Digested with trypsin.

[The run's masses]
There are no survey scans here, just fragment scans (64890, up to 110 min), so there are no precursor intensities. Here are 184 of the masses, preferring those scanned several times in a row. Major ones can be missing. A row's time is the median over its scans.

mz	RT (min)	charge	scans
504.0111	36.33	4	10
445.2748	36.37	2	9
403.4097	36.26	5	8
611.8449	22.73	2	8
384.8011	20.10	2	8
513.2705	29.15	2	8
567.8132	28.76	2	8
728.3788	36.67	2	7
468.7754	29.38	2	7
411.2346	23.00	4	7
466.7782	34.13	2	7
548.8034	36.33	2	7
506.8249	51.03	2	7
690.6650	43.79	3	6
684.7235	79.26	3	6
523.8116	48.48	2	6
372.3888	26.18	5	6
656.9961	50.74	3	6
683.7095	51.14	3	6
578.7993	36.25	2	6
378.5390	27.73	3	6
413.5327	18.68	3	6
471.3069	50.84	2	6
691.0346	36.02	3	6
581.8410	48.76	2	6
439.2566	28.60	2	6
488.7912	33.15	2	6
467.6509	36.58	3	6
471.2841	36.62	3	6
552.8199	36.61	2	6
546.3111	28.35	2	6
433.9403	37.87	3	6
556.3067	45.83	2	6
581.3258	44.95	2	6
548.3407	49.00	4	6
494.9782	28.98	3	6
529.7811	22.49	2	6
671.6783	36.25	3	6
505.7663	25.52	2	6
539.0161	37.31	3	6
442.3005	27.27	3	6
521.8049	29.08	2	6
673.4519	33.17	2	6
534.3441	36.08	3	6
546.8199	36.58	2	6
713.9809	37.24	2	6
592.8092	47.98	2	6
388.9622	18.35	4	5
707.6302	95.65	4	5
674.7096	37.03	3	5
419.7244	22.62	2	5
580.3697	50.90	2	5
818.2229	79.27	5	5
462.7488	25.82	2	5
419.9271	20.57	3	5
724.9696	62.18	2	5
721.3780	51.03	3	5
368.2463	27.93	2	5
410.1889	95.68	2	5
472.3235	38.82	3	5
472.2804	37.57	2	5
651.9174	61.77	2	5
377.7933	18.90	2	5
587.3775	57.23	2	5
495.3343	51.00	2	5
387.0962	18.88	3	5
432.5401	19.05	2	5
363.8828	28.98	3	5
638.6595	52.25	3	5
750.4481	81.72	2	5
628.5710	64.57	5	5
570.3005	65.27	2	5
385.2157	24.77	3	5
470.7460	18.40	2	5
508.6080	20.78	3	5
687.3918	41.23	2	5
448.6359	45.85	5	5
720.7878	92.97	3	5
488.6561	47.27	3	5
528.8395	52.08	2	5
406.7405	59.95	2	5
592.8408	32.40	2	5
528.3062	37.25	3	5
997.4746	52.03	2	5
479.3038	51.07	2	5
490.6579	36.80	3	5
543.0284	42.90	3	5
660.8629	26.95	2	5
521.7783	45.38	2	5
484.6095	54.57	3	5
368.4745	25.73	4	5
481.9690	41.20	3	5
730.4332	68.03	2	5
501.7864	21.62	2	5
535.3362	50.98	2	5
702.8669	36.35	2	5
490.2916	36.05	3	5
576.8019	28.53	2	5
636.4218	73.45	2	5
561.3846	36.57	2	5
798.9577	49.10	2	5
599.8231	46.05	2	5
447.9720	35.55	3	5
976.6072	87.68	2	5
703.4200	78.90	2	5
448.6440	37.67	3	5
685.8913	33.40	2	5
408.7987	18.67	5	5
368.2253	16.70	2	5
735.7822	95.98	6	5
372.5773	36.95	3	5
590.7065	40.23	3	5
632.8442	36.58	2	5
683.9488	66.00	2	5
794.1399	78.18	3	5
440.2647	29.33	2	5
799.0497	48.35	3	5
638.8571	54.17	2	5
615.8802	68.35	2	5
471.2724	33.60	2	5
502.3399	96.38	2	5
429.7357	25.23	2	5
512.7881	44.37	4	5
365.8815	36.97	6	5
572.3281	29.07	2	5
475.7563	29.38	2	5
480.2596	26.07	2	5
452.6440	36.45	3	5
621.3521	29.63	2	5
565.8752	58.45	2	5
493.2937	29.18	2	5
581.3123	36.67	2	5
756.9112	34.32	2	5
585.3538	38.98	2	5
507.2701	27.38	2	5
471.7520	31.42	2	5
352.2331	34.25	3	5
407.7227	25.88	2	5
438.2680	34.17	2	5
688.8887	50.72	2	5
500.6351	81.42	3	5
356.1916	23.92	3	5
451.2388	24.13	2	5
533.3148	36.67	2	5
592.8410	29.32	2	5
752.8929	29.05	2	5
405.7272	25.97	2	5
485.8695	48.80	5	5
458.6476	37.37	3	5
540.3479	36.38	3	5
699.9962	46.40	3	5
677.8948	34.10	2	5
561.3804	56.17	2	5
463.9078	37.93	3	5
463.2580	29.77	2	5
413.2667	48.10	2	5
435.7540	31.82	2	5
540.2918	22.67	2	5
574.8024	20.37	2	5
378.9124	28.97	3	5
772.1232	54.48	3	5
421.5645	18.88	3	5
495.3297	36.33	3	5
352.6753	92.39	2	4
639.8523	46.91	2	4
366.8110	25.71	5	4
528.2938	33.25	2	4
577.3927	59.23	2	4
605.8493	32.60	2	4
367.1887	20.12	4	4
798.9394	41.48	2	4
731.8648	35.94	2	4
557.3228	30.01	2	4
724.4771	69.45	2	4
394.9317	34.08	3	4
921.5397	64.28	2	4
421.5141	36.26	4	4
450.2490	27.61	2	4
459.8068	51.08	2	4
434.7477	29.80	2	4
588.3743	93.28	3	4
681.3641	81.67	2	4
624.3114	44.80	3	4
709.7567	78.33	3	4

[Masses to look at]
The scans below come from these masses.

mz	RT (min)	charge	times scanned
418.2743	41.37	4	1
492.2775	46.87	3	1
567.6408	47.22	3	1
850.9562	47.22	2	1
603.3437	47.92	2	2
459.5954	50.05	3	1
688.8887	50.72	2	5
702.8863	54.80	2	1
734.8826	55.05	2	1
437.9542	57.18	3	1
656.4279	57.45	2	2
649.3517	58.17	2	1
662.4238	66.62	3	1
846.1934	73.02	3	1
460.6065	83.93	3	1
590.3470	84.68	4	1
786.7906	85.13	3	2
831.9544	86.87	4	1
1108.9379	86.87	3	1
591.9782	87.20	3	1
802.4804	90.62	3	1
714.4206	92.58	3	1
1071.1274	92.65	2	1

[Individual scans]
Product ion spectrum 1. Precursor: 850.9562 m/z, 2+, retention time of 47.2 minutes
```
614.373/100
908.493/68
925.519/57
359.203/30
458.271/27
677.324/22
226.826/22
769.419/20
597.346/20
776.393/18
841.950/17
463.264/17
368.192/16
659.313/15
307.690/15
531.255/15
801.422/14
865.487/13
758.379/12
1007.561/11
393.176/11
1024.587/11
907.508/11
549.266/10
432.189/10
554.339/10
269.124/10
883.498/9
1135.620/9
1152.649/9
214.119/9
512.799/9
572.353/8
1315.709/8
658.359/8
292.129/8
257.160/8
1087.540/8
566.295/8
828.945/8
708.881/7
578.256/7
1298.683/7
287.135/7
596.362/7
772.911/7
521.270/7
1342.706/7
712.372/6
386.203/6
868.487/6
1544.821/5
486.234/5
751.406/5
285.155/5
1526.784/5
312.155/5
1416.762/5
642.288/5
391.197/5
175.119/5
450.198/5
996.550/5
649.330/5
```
Marked peaks:
175.119 y_1
359.203 y_3
614.373 y_5
925.519 y_8
463.264 y_8++
1024.587 y_9
512.799 y_9++
1152.649 y_10
1315.709 y_11
658.359 y_11++
1416.762 y_12
708.881 y_12++
1544.821 y_14
772.911 y_14++
801.422 y_15++
214.119 b_3
285.155 b_4
386.203 b_5
549.266 b_6
677.324 b_7
776.393 b_8
1087.540 b_11
1342.706 b_13
1526.784 b_15
596.362 y_5-H2O
597.346 y_5-NH3
712.372 y_6-NH3
907.508 y_8-H2O
908.493 y_8-NH3
1007.561 y_9-NH3
1135.620 y_10-NH3
1298.683 y_11-NH3
368.192 b_5-H2O
531.255 b_6-H2O
659.313 b_7-H2O
758.379 b_8-H2O
257.160 a_4
521.270 a_6
649.330 a_7
841.950 p-H2O++
287.135 int. GGAT
292.129 int. YQ
312.155 int. PVD
391.197 int. YQV
393.176 int. TYQ
Putative peptide: VGGATYQVPVDVRPSR
ID confidence: 99%
Not ruled out: -

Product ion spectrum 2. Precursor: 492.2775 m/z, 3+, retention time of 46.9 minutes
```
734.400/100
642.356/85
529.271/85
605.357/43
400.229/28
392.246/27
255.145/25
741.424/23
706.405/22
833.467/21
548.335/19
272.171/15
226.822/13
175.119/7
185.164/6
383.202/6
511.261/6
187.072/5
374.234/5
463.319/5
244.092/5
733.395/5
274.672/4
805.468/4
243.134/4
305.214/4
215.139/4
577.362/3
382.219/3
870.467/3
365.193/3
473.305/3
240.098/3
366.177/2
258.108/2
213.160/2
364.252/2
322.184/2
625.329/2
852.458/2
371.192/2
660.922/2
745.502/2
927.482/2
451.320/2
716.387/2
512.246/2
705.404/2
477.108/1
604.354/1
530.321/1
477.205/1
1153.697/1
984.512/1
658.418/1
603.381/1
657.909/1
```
Marked peaks:
175.119 y_1
272.171 y_2
400.229 y_3
529.271 y_4
642.356 y_5
741.424 y_6
870.467 y_7
927.482 y_8
984.512 y_9
392.246 b_1
548.335 b_3
605.357 b_4
734.400 b_5
833.467 b_6
255.145 y_2-NH3
382.219 y_3-H2O
383.202 y_3-NH3
511.261 y_4-H2O
512.246 y_4-NH3
625.329 y_5-NH3
852.458 y_7-H2O
473.305 b_2-H2O
530.321 b_3-H2O
716.387 b_5-H2O
364.252 a_1
463.319 a_2
577.362 a_4
706.405 a_5
805.468 a_6
185.164 int. VI-CO
187.072 int. GE
213.160 int. VI
215.139 int. IE-CO
240.098 int. EQ-H2O
243.134 int. IE
244.092 int. GGE
258.108 int. EQ
371.192 int. IEQ
305.214 cleaved tag
Putative peptide: (tmtpro)-SVGGEVIEQPR
ID confidence: 99%
Not ruled out: -

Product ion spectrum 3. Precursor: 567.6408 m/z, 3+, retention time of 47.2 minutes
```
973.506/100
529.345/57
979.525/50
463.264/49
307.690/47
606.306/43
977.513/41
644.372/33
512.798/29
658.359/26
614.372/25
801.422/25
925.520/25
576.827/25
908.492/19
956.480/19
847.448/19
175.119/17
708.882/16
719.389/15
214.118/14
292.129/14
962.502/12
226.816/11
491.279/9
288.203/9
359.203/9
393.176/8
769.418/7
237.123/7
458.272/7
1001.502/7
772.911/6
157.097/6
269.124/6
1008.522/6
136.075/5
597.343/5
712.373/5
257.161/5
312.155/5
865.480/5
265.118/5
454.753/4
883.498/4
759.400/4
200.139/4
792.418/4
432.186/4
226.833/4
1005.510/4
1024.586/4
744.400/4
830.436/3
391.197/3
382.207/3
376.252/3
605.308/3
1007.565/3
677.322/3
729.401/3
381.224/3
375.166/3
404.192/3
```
Same neutral mass as scan 1, in a different charge state and at about the same time. Recurring here: scan 1's y_8, y_8++, y_9, y_9++, y_11++, y_12++, y_14++ and y_15++.
Marked peaks:
175.119 y_1
359.203 y_3
614.372 y_5
307.690 y_5++
729.401 y_6
925.520 y_8
463.264 y_8++
1024.586 y_9
512.798 y_9++
576.827 y_10++
658.359 y_11++
708.882 y_12++
744.400 y_13++
772.911 y_14++
801.422 y_15++
157.097 b_2
214.118 b_3
677.322 b_7
597.343 y_5-NH3
712.373 y_6-NH3
908.492 y_8-NH3
454.753 y_8-NH3++
1007.565 y_9-NH3
792.418 y_15-H2O++
237.123 int. TY-CO
265.118 int. TY
292.129 int. YQ
312.155 int. PVD
375.166 int. TYQ-H2O
391.197 int. YQV
393.176 int. TYQ
136.075 imm Y
Putative peptide: VGGATYQVPVDVRPSR
ID confidence: 99%
Not ruled out: -

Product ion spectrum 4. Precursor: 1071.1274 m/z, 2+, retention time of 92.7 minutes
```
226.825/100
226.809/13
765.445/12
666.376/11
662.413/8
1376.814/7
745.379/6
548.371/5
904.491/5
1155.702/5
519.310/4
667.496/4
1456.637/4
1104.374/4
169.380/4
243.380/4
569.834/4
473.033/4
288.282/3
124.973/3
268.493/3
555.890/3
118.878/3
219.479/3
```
Marked peaks:
548.371 y_2
662.413 y_4
1376.814 y_10
519.310 b_2
666.376 b_3
765.445 b_4
Putative peptide: (tmtpro)-DVFVPIDYIIGGPK(tmtpro)
ID confidence: 90%
Not ruled out: -

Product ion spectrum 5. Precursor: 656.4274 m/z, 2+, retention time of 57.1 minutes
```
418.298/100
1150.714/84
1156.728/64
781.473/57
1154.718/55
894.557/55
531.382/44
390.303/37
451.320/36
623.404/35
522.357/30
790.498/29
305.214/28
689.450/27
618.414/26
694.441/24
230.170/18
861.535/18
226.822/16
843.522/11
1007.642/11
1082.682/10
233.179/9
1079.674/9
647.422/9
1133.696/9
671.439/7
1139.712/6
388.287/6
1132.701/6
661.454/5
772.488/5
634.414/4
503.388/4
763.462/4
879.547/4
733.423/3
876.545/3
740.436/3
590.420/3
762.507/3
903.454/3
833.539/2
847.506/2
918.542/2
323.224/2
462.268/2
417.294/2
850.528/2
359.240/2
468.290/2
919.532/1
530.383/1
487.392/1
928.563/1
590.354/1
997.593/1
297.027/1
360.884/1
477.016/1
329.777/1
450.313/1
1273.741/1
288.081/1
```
Marked peaks:
451.320 y_1
522.357 y_2
623.404 y_3
694.441 y_4
781.473 y_5
894.557 y_6
418.298 b_1
531.382 b_2
618.414 b_3
689.450 b_4
790.498 b_5
861.535 b_6
763.462 y_5-H2O
876.545 y_6-H2O
671.439 b_4-H2O
772.488 b_5-H2O
843.522 b_6-H2O
390.303 a_1
503.388 a_2
590.420 a_3
661.454 a_4
762.507 a_5
833.539 a_6
647.422 p-H2O++
305.214 cleaved tag
Putative peptide: (tmtpro)-IISATAK(tmtpro)
ID confidence: 99%
Not ruled out: -

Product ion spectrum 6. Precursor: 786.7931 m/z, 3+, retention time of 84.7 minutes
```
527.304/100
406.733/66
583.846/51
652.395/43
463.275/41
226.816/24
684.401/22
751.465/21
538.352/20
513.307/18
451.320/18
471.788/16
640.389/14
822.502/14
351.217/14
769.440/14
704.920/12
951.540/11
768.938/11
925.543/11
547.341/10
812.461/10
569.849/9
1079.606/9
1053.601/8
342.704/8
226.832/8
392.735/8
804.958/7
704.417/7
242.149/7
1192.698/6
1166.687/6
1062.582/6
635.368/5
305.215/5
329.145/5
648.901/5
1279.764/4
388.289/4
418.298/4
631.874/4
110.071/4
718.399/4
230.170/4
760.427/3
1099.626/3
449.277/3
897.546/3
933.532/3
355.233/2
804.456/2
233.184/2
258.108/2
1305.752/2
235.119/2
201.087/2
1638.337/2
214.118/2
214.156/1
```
Marked peaks:
451.320 y_1
538.352 y_2
652.395 y_3
751.465 y_4
822.502 y_5
951.540 y_6
1079.606 y_7
418.298 b_1
547.341 b_2
684.401 b_3
342.704 b_3++
812.461 b_4
406.733 b_4++
925.543 b_5
463.275 b_5++
1053.601 b_6
527.304 b_6++
1166.687 b_7
583.846 b_7++
1279.764 b_8
640.389 b_8++
704.417 b_9++
768.938 b_10++
804.456 b_11++
635.368 y_3-NH3
933.532 y_6-H2O
1062.582 y_7-NH3
631.874 b_8-NH3++
760.427 b_10-NH3++
897.546 a_5
201.087 int. EA
214.118 int. VN
214.156 int. QL-CO
242.149 int. QL
258.108 int. QE
329.145 int. QEA
355.233 int. LQL
110.071 imm H
305.215 cleaved tag
769.440 b_10++ isotope
Putative peptide: (tmtpro)-LEHQLQLLQEAVNSK(tmtpro)
ID confidence: 99%
Not ruled out: -

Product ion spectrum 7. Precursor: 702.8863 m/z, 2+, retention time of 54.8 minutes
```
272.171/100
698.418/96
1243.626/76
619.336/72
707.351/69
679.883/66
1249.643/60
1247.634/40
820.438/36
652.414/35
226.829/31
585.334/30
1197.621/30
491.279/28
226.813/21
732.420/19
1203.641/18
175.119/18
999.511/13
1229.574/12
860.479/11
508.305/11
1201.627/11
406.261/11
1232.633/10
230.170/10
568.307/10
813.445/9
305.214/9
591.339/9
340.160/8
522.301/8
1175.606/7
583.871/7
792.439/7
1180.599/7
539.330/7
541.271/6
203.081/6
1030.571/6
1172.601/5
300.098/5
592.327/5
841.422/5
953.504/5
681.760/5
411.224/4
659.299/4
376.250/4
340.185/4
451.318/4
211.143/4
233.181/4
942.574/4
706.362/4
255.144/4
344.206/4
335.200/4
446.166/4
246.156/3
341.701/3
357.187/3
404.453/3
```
Marked peaks:
175.119 y_1
246.156 y_2
585.334 y_5
698.418 y_6
813.445 y_7
999.511 y_9
406.261 b_1
592.327 b_3
707.351 b_4
820.438 b_5
1030.571 b_7
357.187 y_3-H2O
568.307 y_5-NH3
792.439 a_5
340.185 int. PIT(fo)
411.224 int. PIT(fo)A
305.214 cleaved tag
Putative peptide: (tmtpro)-TGEDIPIT(fo)AR
ID confidence: 90%
Not ruled out: -

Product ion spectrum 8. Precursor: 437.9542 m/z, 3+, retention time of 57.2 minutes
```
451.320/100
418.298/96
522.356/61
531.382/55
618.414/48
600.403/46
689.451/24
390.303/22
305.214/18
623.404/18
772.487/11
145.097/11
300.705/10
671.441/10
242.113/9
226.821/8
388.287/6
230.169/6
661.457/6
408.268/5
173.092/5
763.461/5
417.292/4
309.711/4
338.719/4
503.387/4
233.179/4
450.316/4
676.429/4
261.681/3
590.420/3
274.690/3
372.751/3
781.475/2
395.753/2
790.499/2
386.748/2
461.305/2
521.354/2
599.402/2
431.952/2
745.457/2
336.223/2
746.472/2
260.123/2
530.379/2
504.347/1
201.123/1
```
Same neutral mass as scan 5, in a different charge state and at about the same time. Recurring here: that scan's b_2, b_3, b_4, b_5, y_1, y_2, y_3 and y_5.
Marked peaks:
451.320 y_1
522.356 y_2
261.681 y_2++
623.404 y_3
781.475 y_5
418.298 b_1
531.382 b_2
618.414 b_3
689.451 b_4
790.499 b_5
504.347 y_2-H2O
676.429 y_4-H2O
338.719 y_4-H2O++
763.461 y_5-H2O
600.403 b_3-H2O
671.441 b_4-H2O
772.487 b_5-H2O
390.303 a_1
503.387 a_2
590.420 a_3
661.457 a_4
431.952 p-H2O+++
145.097 int. AT-CO
173.092 int. AT
201.123 int. IS
242.113 int. SAT-H2O
260.123 int. SAT
305.214 cleaved tag
Putative peptide: (tmtpro)-IISATAK(tmtpro)
ID confidence: 99%
Not ruled out: -

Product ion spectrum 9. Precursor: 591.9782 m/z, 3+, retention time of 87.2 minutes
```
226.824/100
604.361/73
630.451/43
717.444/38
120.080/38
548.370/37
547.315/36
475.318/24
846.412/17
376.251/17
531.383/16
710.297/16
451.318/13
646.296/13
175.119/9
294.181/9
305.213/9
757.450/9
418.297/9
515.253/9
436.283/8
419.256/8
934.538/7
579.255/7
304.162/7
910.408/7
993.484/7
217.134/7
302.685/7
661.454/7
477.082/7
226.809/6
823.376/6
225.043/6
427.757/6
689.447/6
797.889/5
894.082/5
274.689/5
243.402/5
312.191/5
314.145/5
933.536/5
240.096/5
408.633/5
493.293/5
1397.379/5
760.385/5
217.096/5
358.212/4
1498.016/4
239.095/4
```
Marked peaks:
175.119 y_1
304.162 y_2
579.255 y_4
710.297 y_5
823.376 y_6
910.408 y_7
376.251 b_1
475.318 b_2
604.361 b_3
717.444 b_4
515.253 y_4-CH4SO
646.296 y_5-CH4SO
846.412 y_7-CH4SO
993.484 y_8-CH4SO
933.536 b_6-H2O
689.447 a_4
120.080 imm F
305.213 cleaved tag
Putative peptide: (tmtpro)-AVELFSLMM(ox)QER
ID confidence: 95%
Not ruled out: -

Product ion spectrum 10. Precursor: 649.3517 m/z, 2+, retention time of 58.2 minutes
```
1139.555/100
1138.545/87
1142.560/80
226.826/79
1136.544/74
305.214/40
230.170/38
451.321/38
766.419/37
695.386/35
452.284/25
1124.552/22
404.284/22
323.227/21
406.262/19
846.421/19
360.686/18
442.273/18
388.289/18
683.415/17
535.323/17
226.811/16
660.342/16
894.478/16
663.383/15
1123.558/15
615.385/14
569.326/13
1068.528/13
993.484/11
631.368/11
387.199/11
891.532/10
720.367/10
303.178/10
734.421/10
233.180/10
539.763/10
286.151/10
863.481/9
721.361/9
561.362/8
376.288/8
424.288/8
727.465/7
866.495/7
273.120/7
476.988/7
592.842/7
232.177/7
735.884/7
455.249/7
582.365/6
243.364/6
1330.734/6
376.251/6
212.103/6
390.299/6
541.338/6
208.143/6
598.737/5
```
Marked peaks:
303.178 y_2
660.342 y_6
846.421 y_7
452.284 b_1
695.386 b_3
766.419 b_4
894.478 b_5
286.151 y_2-NH3
387.199 y_3-NH3
424.288 a_1
305.214 cleaved tag
Putative peptide: (tmtpro)-FWGAQTQR
ID confidence: 99%
Not ruled out: -

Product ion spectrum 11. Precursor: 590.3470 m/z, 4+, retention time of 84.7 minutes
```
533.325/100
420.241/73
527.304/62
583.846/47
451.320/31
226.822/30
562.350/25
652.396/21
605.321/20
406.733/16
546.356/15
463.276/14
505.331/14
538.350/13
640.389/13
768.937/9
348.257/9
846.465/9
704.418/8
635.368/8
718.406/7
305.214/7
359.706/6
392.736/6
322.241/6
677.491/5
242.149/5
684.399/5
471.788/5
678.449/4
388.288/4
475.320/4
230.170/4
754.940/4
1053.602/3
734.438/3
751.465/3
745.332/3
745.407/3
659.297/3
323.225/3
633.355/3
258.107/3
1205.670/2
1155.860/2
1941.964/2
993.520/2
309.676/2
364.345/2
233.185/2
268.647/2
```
The same neutral mass as scan 6, in a different charge state and at about the same time. Recurring here: scan 6's b_7++, b_8++, b_9++, b_10++, y_1, y_2, y_3 and y_4.
Marked peaks:
451.320 y_1
538.350 y_2
652.396 y_3
751.465 y_4
684.399 b_3
406.733 b_4++
463.276 b_5++
1053.602 b_6
527.304 b_6++
583.846 b_7++
640.389 b_8++
704.418 b_9++
768.937 b_10++
635.368 y_3-NH3
734.438 y_4-NH3
305.214 cleaved tag
Putative peptide: (tmtpro)-LEHQLQLLQEAVNSK(tmtpro)
ID confidence: 99%
Not ruled out: -

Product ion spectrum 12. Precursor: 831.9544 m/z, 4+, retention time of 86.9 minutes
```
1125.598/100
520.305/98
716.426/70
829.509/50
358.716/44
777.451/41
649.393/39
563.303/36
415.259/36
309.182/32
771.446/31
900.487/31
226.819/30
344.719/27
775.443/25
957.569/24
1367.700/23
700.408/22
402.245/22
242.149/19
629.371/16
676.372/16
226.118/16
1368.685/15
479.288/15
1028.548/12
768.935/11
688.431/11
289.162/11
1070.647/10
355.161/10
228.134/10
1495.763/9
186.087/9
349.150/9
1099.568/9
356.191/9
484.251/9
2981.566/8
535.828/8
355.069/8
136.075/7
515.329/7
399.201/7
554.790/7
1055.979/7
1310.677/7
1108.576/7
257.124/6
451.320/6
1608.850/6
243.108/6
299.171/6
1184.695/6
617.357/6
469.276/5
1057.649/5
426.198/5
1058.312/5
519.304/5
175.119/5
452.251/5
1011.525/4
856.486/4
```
Marked peaks:
175.119 y_1
289.162 y_2
402.245 y_3
515.329 y_4
629.371 y_5
700.408 y_6
771.446 y_7
900.487 y_8
1028.548 y_9
1125.598 y_10
563.303 y_10++
1310.677 y_12
1367.700 y_13
1495.763 y_14
1608.850 y_15
520.305 b_2
617.357 b_3
716.426 b_4
829.509 b_5
957.569 b_6
1070.647 b_7
1184.695 b_8
1011.525 y_9-NH3
1108.576 y_10-NH3
554.790 y_10-NH3++
688.431 a_4
186.087 int. AN
226.118 int. QP
228.134 int. LN
242.149 int. LQ
243.108 int. QGG
257.124 int. ANA
299.171 int. NLA
349.150 int. NAY
355.161 int. PQE
356.191 int. QLN
426.198 int. PQEA
469.276 int. LQLN
136.075 imm Y
Putative peptide: (tmtpro)-TNPVLQLNLANAYLQGGQPQEAANILNR
ID confidence: 99%
Not ruled out: -

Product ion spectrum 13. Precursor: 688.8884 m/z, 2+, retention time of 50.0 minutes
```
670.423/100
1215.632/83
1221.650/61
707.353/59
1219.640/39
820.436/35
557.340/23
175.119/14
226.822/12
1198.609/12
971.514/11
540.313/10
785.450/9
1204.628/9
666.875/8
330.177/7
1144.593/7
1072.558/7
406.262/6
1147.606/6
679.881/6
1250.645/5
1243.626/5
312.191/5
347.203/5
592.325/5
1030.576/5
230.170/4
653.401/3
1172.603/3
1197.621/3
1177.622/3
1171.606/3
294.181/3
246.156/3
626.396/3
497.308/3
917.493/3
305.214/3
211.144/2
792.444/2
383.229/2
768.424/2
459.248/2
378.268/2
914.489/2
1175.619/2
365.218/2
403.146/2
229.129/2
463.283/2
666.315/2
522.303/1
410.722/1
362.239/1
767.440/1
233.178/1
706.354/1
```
Relative to scan 7, this peptide measures about 28.00 Da lighter. Recurring here: scan 7's b_1, b_3, b_4, b_5, b_7, y_1 and y_2. Moved by the same mass: that scan's y_5 to 557.340, y_6 to 670.423, y_7 to 785.450, y_9 to 971.514.
Marked peaks:
175.119 y_1
246.156 y_2
347.203 y_3
557.340 y_5
670.423 y_6
785.450 y_7
914.489 y_8
971.514 y_9
406.262 b_1
463.283 b_2
592.325 b_3
707.353 b_4
820.436 b_5
917.493 b_6
1030.576 b_7
229.129 y_2-NH3
330.177 y_3-NH3
540.313 y_5-NH3
653.401 y_6-NH3
767.440 y_7-H2O
768.424 y_7-NH3
378.268 a_1
792.444 a_5
679.881 p-H2O++
211.144 int. IP
294.181 int. PIT-H2O
312.191 int. PIT
383.229 int. PITA
305.214 cleaved tag
Putative peptide: (tmtpro)-TGEDIPITAR
ID confidence: 99%
Not ruled out: -

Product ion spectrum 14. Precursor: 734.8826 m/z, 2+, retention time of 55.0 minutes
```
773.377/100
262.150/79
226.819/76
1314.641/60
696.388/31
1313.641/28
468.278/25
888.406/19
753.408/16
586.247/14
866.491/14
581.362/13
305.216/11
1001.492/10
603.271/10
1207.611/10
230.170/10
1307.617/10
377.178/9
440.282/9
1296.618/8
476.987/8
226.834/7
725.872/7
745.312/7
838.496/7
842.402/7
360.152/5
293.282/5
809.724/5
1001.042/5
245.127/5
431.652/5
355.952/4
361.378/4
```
Marked peaks:
262.150 y_2
377.178 y_3
603.271 y_5
773.377 y_7
888.406 y_8
1001.492 y_9
468.278 b_1
581.362 b_2
696.388 b_3
753.408 b_4
866.491 b_5
1207.611 b_8
245.127 y_2-NH3
360.152 y_3-NH3
586.247 y_5-NH3
440.282 a_1
838.496 a_5
725.872 p-H2O++
305.216 cleaved tag
Putative peptide: (tmtpro)-YLN(deam)GIPEDSR
ID confidence: 99%
Not ruled out: -

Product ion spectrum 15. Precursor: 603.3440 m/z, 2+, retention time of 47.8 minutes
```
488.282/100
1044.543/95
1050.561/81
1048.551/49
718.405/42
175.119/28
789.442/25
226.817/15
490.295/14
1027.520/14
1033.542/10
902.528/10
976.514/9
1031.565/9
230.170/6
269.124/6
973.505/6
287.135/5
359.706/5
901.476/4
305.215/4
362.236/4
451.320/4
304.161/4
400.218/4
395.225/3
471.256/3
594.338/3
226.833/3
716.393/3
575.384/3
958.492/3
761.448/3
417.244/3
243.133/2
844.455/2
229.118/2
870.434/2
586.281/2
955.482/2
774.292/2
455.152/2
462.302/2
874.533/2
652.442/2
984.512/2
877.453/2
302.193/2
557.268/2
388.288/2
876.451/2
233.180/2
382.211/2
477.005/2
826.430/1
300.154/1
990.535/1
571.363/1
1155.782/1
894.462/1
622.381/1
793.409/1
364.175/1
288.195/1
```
Marked peaks:
175.119 y_1
304.161 y_2
417.244 y_3
488.282 y_4
716.393 y_6
844.455 y_7
362.236 b_1
490.295 b_2
718.405 b_4
789.442 b_5
902.528 b_6
1031.565 b_7
287.135 y_2-NH3
400.218 y_3-NH3
471.256 y_4-NH3
586.281 y_5-NH3
462.302 a_2
575.384 a_3
761.448 a_5
874.533 a_6
594.338 p-H2O++
229.118 int. ID
243.133 int. LE
300.154 int. IDA
305.215 cleaved tag
Putative peptide: (tmtpro)-GQIDALER
ID confidence: 99%
Not ruled out: -

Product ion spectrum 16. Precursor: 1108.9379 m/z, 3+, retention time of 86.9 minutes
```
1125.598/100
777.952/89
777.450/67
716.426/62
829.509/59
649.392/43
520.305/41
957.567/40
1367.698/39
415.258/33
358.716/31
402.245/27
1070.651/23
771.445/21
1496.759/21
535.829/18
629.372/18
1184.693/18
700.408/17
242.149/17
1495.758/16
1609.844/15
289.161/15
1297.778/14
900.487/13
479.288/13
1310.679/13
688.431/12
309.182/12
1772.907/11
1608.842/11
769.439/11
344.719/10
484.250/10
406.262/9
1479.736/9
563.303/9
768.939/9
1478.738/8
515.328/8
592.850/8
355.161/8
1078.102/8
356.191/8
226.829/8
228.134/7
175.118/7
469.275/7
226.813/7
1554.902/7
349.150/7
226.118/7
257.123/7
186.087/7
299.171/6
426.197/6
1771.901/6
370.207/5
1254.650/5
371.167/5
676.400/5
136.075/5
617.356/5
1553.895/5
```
The same neutral mass as scan 12, at another charge and at about the same time. The peaks in common include that scan's y_7, y_8, y_10, y_10++, y_12, y_13, y_14 and y_15.
Marked peaks:
175.118 y_1
289.161 y_2
402.245 y_3
515.328 y_4
629.372 y_5
700.408 y_6
771.445 y_7
900.487 y_8
1125.598 y_10
563.303 y_10++
1310.679 y_12
1367.698 y_13
1495.758 y_14
1608.842 y_15
1771.901 y_16
406.262 b_1
520.305 b_2
617.356 b_3
716.426 b_4
829.509 b_5
957.567 b_6
1070.651 b_7
1184.693 b_8
1297.778 b_9
1553.895 b_12
1478.738 y_14-NH3
688.431 a_4
186.087 int. AN
226.118 int. QP
228.134 int. LN
242.149 int. LQ
257.123 int. ANA
299.171 int. NLA
349.150 int. NAY
355.161 int. PQE
356.191 int. QLN
370.207 int. LANA
371.167 int. QGGQ
426.197 int. PQEA
469.275 int. LQLN
136.075 imm Y
1479.736 y_14-NH3 isotope
1496.759 y_14 isotope
1554.902 b_12 isotope
1609.844 y_15 isotope
1772.907 y_16 isotope
Putative peptide: (tmtpro)-TNPVLQLNLANAYLQGGQPQEAANILNR
ID confidence: 99%
Not ruled out: -

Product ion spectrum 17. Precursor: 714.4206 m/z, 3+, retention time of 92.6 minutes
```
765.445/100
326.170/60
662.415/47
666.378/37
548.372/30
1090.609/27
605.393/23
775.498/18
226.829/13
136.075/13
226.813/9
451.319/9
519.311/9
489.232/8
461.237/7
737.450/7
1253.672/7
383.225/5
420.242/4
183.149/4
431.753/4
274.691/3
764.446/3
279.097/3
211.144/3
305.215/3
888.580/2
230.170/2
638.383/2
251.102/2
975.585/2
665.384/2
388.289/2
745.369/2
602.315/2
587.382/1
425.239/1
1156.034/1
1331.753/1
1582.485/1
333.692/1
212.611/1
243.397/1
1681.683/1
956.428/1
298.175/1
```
The same neutral mass as scan 4, in a different charge state and at about the same time. Shared peaks include scan 4's b_2, b_3, b_4, y_2 and y_4.
Marked peaks:
451.319 y_1
548.372 y_2
274.691 y_2++
605.393 y_3
662.415 y_4
775.498 y_5
888.580 y_6
420.242 b_1
519.311 b_2
666.378 b_3
765.445 b_4
975.585 b_6
1090.609 b_7
1253.672 b_8
587.382 y_3-H2O
638.383 a_3
737.450 a_4
183.149 int. PI-CO
211.144 int. PI
251.102 int. DY-CO
279.097 int. DY
326.170 int. PID
425.239 int. VPID
489.232 int. PIDY
602.315 int. PIDYI
136.075 imm Y
305.215 cleaved tag
Putative peptide: (tmtpro)-DVFVPIDYIIGGPK(tmtpro)
ID confidence: 99%
Not ruled out: -

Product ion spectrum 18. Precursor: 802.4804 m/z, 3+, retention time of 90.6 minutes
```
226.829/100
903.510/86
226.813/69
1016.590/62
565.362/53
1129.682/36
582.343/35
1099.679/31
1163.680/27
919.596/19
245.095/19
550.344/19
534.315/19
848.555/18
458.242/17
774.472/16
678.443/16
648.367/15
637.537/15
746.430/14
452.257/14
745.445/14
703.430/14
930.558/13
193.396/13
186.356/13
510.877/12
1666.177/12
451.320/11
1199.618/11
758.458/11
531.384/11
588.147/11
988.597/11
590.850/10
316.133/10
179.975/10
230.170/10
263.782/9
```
Marked peaks:
451.320 y_1
565.362 y_2
678.443 y_3
848.555 y_5
919.596 y_6
1163.680 y_8
582.343 y_8++
531.384 b_2
703.430 b_4
774.472 b_5
903.510 b_6
1016.590 b_7
1129.682 b_8
1099.679 y_8-CH4SO
550.344 y_8-CH4SO++
988.597 a_7
245.095 int. PM(ox)
316.133 int. PM(ox)A
Putative peptide: (tmtpro)-IIDGAELLIPM(ox)AGLINK(tmtpro)
ID confidence: 99%
Not ruled out: -

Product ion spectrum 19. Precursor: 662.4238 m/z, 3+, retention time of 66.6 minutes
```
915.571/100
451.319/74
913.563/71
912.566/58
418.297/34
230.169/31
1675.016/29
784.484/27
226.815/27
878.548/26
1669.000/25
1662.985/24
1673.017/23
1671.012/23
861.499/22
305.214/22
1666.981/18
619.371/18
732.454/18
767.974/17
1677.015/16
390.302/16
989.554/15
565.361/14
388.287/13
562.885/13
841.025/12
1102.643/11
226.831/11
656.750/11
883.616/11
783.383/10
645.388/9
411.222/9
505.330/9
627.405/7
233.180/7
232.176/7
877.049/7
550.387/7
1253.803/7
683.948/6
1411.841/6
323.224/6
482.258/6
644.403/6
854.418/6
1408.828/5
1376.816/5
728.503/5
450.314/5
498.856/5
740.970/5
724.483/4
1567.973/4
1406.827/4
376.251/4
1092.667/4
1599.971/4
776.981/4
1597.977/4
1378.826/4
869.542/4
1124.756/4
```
Marked peaks:
451.319 y_1
883.616 y_2
498.856 y_3++
1124.756 y_4
562.885 y_4++
1253.803 y_5
627.405 y_5++
683.948 y_6++
740.970 y_7++
1567.973 y_8
784.484 y_8++
418.297 b_1
505.330 b_2
619.371 b_3
732.454 b_4
861.499 b_5
989.554 b_6
1102.643 b_7
767.974 b_8++
390.302 a_1
656.750 p-NH3+++
305.214 cleaved tag
Putative peptide: (tmtpro)-ISNLEQLK(tmtpro)K(tmtpro)
ID confidence: 99%
Not ruled out: -

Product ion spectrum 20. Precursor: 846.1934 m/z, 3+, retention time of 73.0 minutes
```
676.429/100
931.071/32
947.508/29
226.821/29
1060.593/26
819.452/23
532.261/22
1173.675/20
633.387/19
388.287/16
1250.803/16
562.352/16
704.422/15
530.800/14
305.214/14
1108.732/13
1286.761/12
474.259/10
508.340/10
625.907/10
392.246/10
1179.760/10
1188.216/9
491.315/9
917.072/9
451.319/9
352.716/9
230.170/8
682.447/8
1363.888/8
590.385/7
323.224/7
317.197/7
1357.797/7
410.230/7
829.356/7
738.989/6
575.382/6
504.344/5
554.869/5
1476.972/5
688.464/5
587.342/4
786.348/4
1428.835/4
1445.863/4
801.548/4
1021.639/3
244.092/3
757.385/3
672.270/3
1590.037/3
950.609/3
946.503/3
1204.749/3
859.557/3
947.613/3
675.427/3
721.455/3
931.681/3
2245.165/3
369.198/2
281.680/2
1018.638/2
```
Marked peaks:
451.319 y_1
508.340 y_2
676.429 y_4
1108.732 y_5
554.869 y_5++
1179.760 y_6
590.385 y_6++
1250.803 y_7
625.907 y_7++
1363.888 y_8
682.447 y_8++
1476.972 y_9
738.989 y_9++
859.557 y_11++
917.072 y_12++
392.246 b_1
491.315 b_2
562.352 b_3
633.387 b_4
704.422 b_5
819.452 b_6
947.508 b_7
1060.593 b_8
1173.675 b_9
1286.761 b_10
1357.797 b_11
1428.835 b_12
931.071 b_13++
281.680 y_3-NH3++
244.092 int. DQ
504.344 int. AK(tmtpro)
575.382 int. AAK(tmtpro)
688.464 int. IAAK(tmtpro)
305.214 cleaved tag
Putative peptide: (tmtpro)-SVAAADQIIIAAK(tmtpro)PAGK(tmtpro)
ID confidence: 99%
Not ruled out: -

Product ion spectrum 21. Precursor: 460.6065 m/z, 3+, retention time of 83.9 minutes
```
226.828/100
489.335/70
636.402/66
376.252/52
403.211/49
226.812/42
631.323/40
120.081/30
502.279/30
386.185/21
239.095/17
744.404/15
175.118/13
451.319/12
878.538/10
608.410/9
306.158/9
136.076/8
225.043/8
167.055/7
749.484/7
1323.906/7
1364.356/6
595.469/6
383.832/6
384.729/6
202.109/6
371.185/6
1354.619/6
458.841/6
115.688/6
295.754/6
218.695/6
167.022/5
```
Marked peaks:
175.118 y_1
306.158 y_2
403.211 y_3
202.109 y_3++
502.279 y_4
631.323 y_5
744.404 y_6
376.252 b_1
489.335 b_2
636.402 b_3
749.484 b_4
386.185 y_3-NH3
608.410 a_3
120.081 imm F
Putative peptide: (tmtpro)-AIFLEVPMR
ID confidence: 99%
Not ruled out: -

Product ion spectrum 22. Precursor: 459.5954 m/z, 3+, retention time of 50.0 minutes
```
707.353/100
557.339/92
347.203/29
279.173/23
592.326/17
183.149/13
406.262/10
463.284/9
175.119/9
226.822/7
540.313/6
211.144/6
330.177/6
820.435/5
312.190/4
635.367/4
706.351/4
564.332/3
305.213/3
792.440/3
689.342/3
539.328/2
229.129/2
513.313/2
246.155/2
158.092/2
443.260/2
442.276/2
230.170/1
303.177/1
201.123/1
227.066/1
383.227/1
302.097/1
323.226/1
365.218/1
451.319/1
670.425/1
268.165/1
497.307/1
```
The same neutral mass as scan 13, at another charge and at about the same time. The peaks in common include that scan's b_3, b_4, b_5, y_1, y_2, y_3, y_5 and y_6.
Marked peaks:
175.119 y_1
246.155 y_2
347.203 y_3
557.339 y_5
279.173 y_5++
670.425 y_6
406.262 b_1
463.284 b_2
592.326 b_3
707.353 b_4
820.435 b_5
158.092 y_1-NH3
229.129 y_2-NH3
330.177 y_3-NH3
442.276 y_4-H2O
443.260 y_4-NH3
539.328 y_5-H2O
540.313 y_5-NH3
689.342 b_4-H2O
564.332 a_3
792.440 a_5
183.149 int. IP-CO
211.144 int. IP
302.097 int. GED
312.190 int. PIT
383.227 int. PITA
305.213 cleaved tag
Putative peptide: (tmtpro)-TGEDIPITAR
ID confidence: 99%
Not ruled out: -

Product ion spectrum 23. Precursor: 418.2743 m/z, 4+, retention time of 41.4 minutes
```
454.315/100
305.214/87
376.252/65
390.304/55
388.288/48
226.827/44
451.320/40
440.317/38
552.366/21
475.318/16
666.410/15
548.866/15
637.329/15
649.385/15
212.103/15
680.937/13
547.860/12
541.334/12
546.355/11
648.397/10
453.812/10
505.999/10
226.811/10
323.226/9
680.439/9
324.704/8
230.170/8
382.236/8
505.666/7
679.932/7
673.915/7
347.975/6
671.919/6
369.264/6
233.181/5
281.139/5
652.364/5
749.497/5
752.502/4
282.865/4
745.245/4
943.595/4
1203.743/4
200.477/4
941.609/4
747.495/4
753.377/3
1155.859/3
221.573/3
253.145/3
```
Marked peaks:
451.320 y_1
552.366 y_2
666.410 y_3
382.236 y_4++
376.252 b_1
475.318 b_2
454.315 b_3++
648.397 y_3-H2O
649.385 y_3-NH3
324.704 y_3-H2O++
305.214 cleaved tag
Putative peptide: (tmtpro)-AVK(tmtpro)PNTK(tmtpro)
ID confidence: 99%
Not ruled out: -

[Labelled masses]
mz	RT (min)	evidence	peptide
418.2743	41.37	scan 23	(tmtpro)-AVK(tmtpro)PNTK(tmtpro)
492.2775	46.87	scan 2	(tmtpro)-SVGGEVIEQPR
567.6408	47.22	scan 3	VGGATYQVPVDVRPSR
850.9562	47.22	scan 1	VGGATYQVPVDVRPSR
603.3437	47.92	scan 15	(tmtpro)-GQIDALER
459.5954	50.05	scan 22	(tmtpro)-TGEDIPITAR
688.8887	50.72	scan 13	(tmtpro)-TGEDIPITAR
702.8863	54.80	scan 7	(tmtpro)-TGEDIPIT(fo)AR
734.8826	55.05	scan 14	(tmtpro)-YLN(deam)GIPEDSR
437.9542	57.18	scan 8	(tmtpro)-IISATAK(tmtpro)
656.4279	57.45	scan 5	(tmtpro)-IISATAK(tmtpro)
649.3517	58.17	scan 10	(tmtpro)-FWGAQTQR
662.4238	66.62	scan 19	(tmtpro)-ISNLEQLK(tmtpro)K(tmtpro)
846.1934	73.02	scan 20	(tmtpro)-SVAAADQIIIAAK(tmtpro)PAGK(tmtpro)
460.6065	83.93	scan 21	(tmtpro)-AIFLEVPMR
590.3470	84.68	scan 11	(tmtpro)-LEHQLQLLQEAVNSK(tmtpro)
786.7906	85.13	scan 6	(tmtpro)-LEHQLQLLQEAVNSK(tmtpro)
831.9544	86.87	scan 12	(tmtpro)-TNPVLQLNLANAYLQGGQPQEAANILNR
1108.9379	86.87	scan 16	(tmtpro)-TNPVLQLNLANAYLQGGQPQEAANILNR
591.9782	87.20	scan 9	(tmtpro)-AVELFSLMM(ox)QER
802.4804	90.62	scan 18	(tmtpro)-IIDGAELLIPM(ox)AGLINK(tmtpro)
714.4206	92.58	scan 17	(tmtpro)-DVFVPIDYIIGGPK(tmtpro)
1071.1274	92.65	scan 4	(tmtpro)-DVFVPIDYIIGGPK(tmtpro)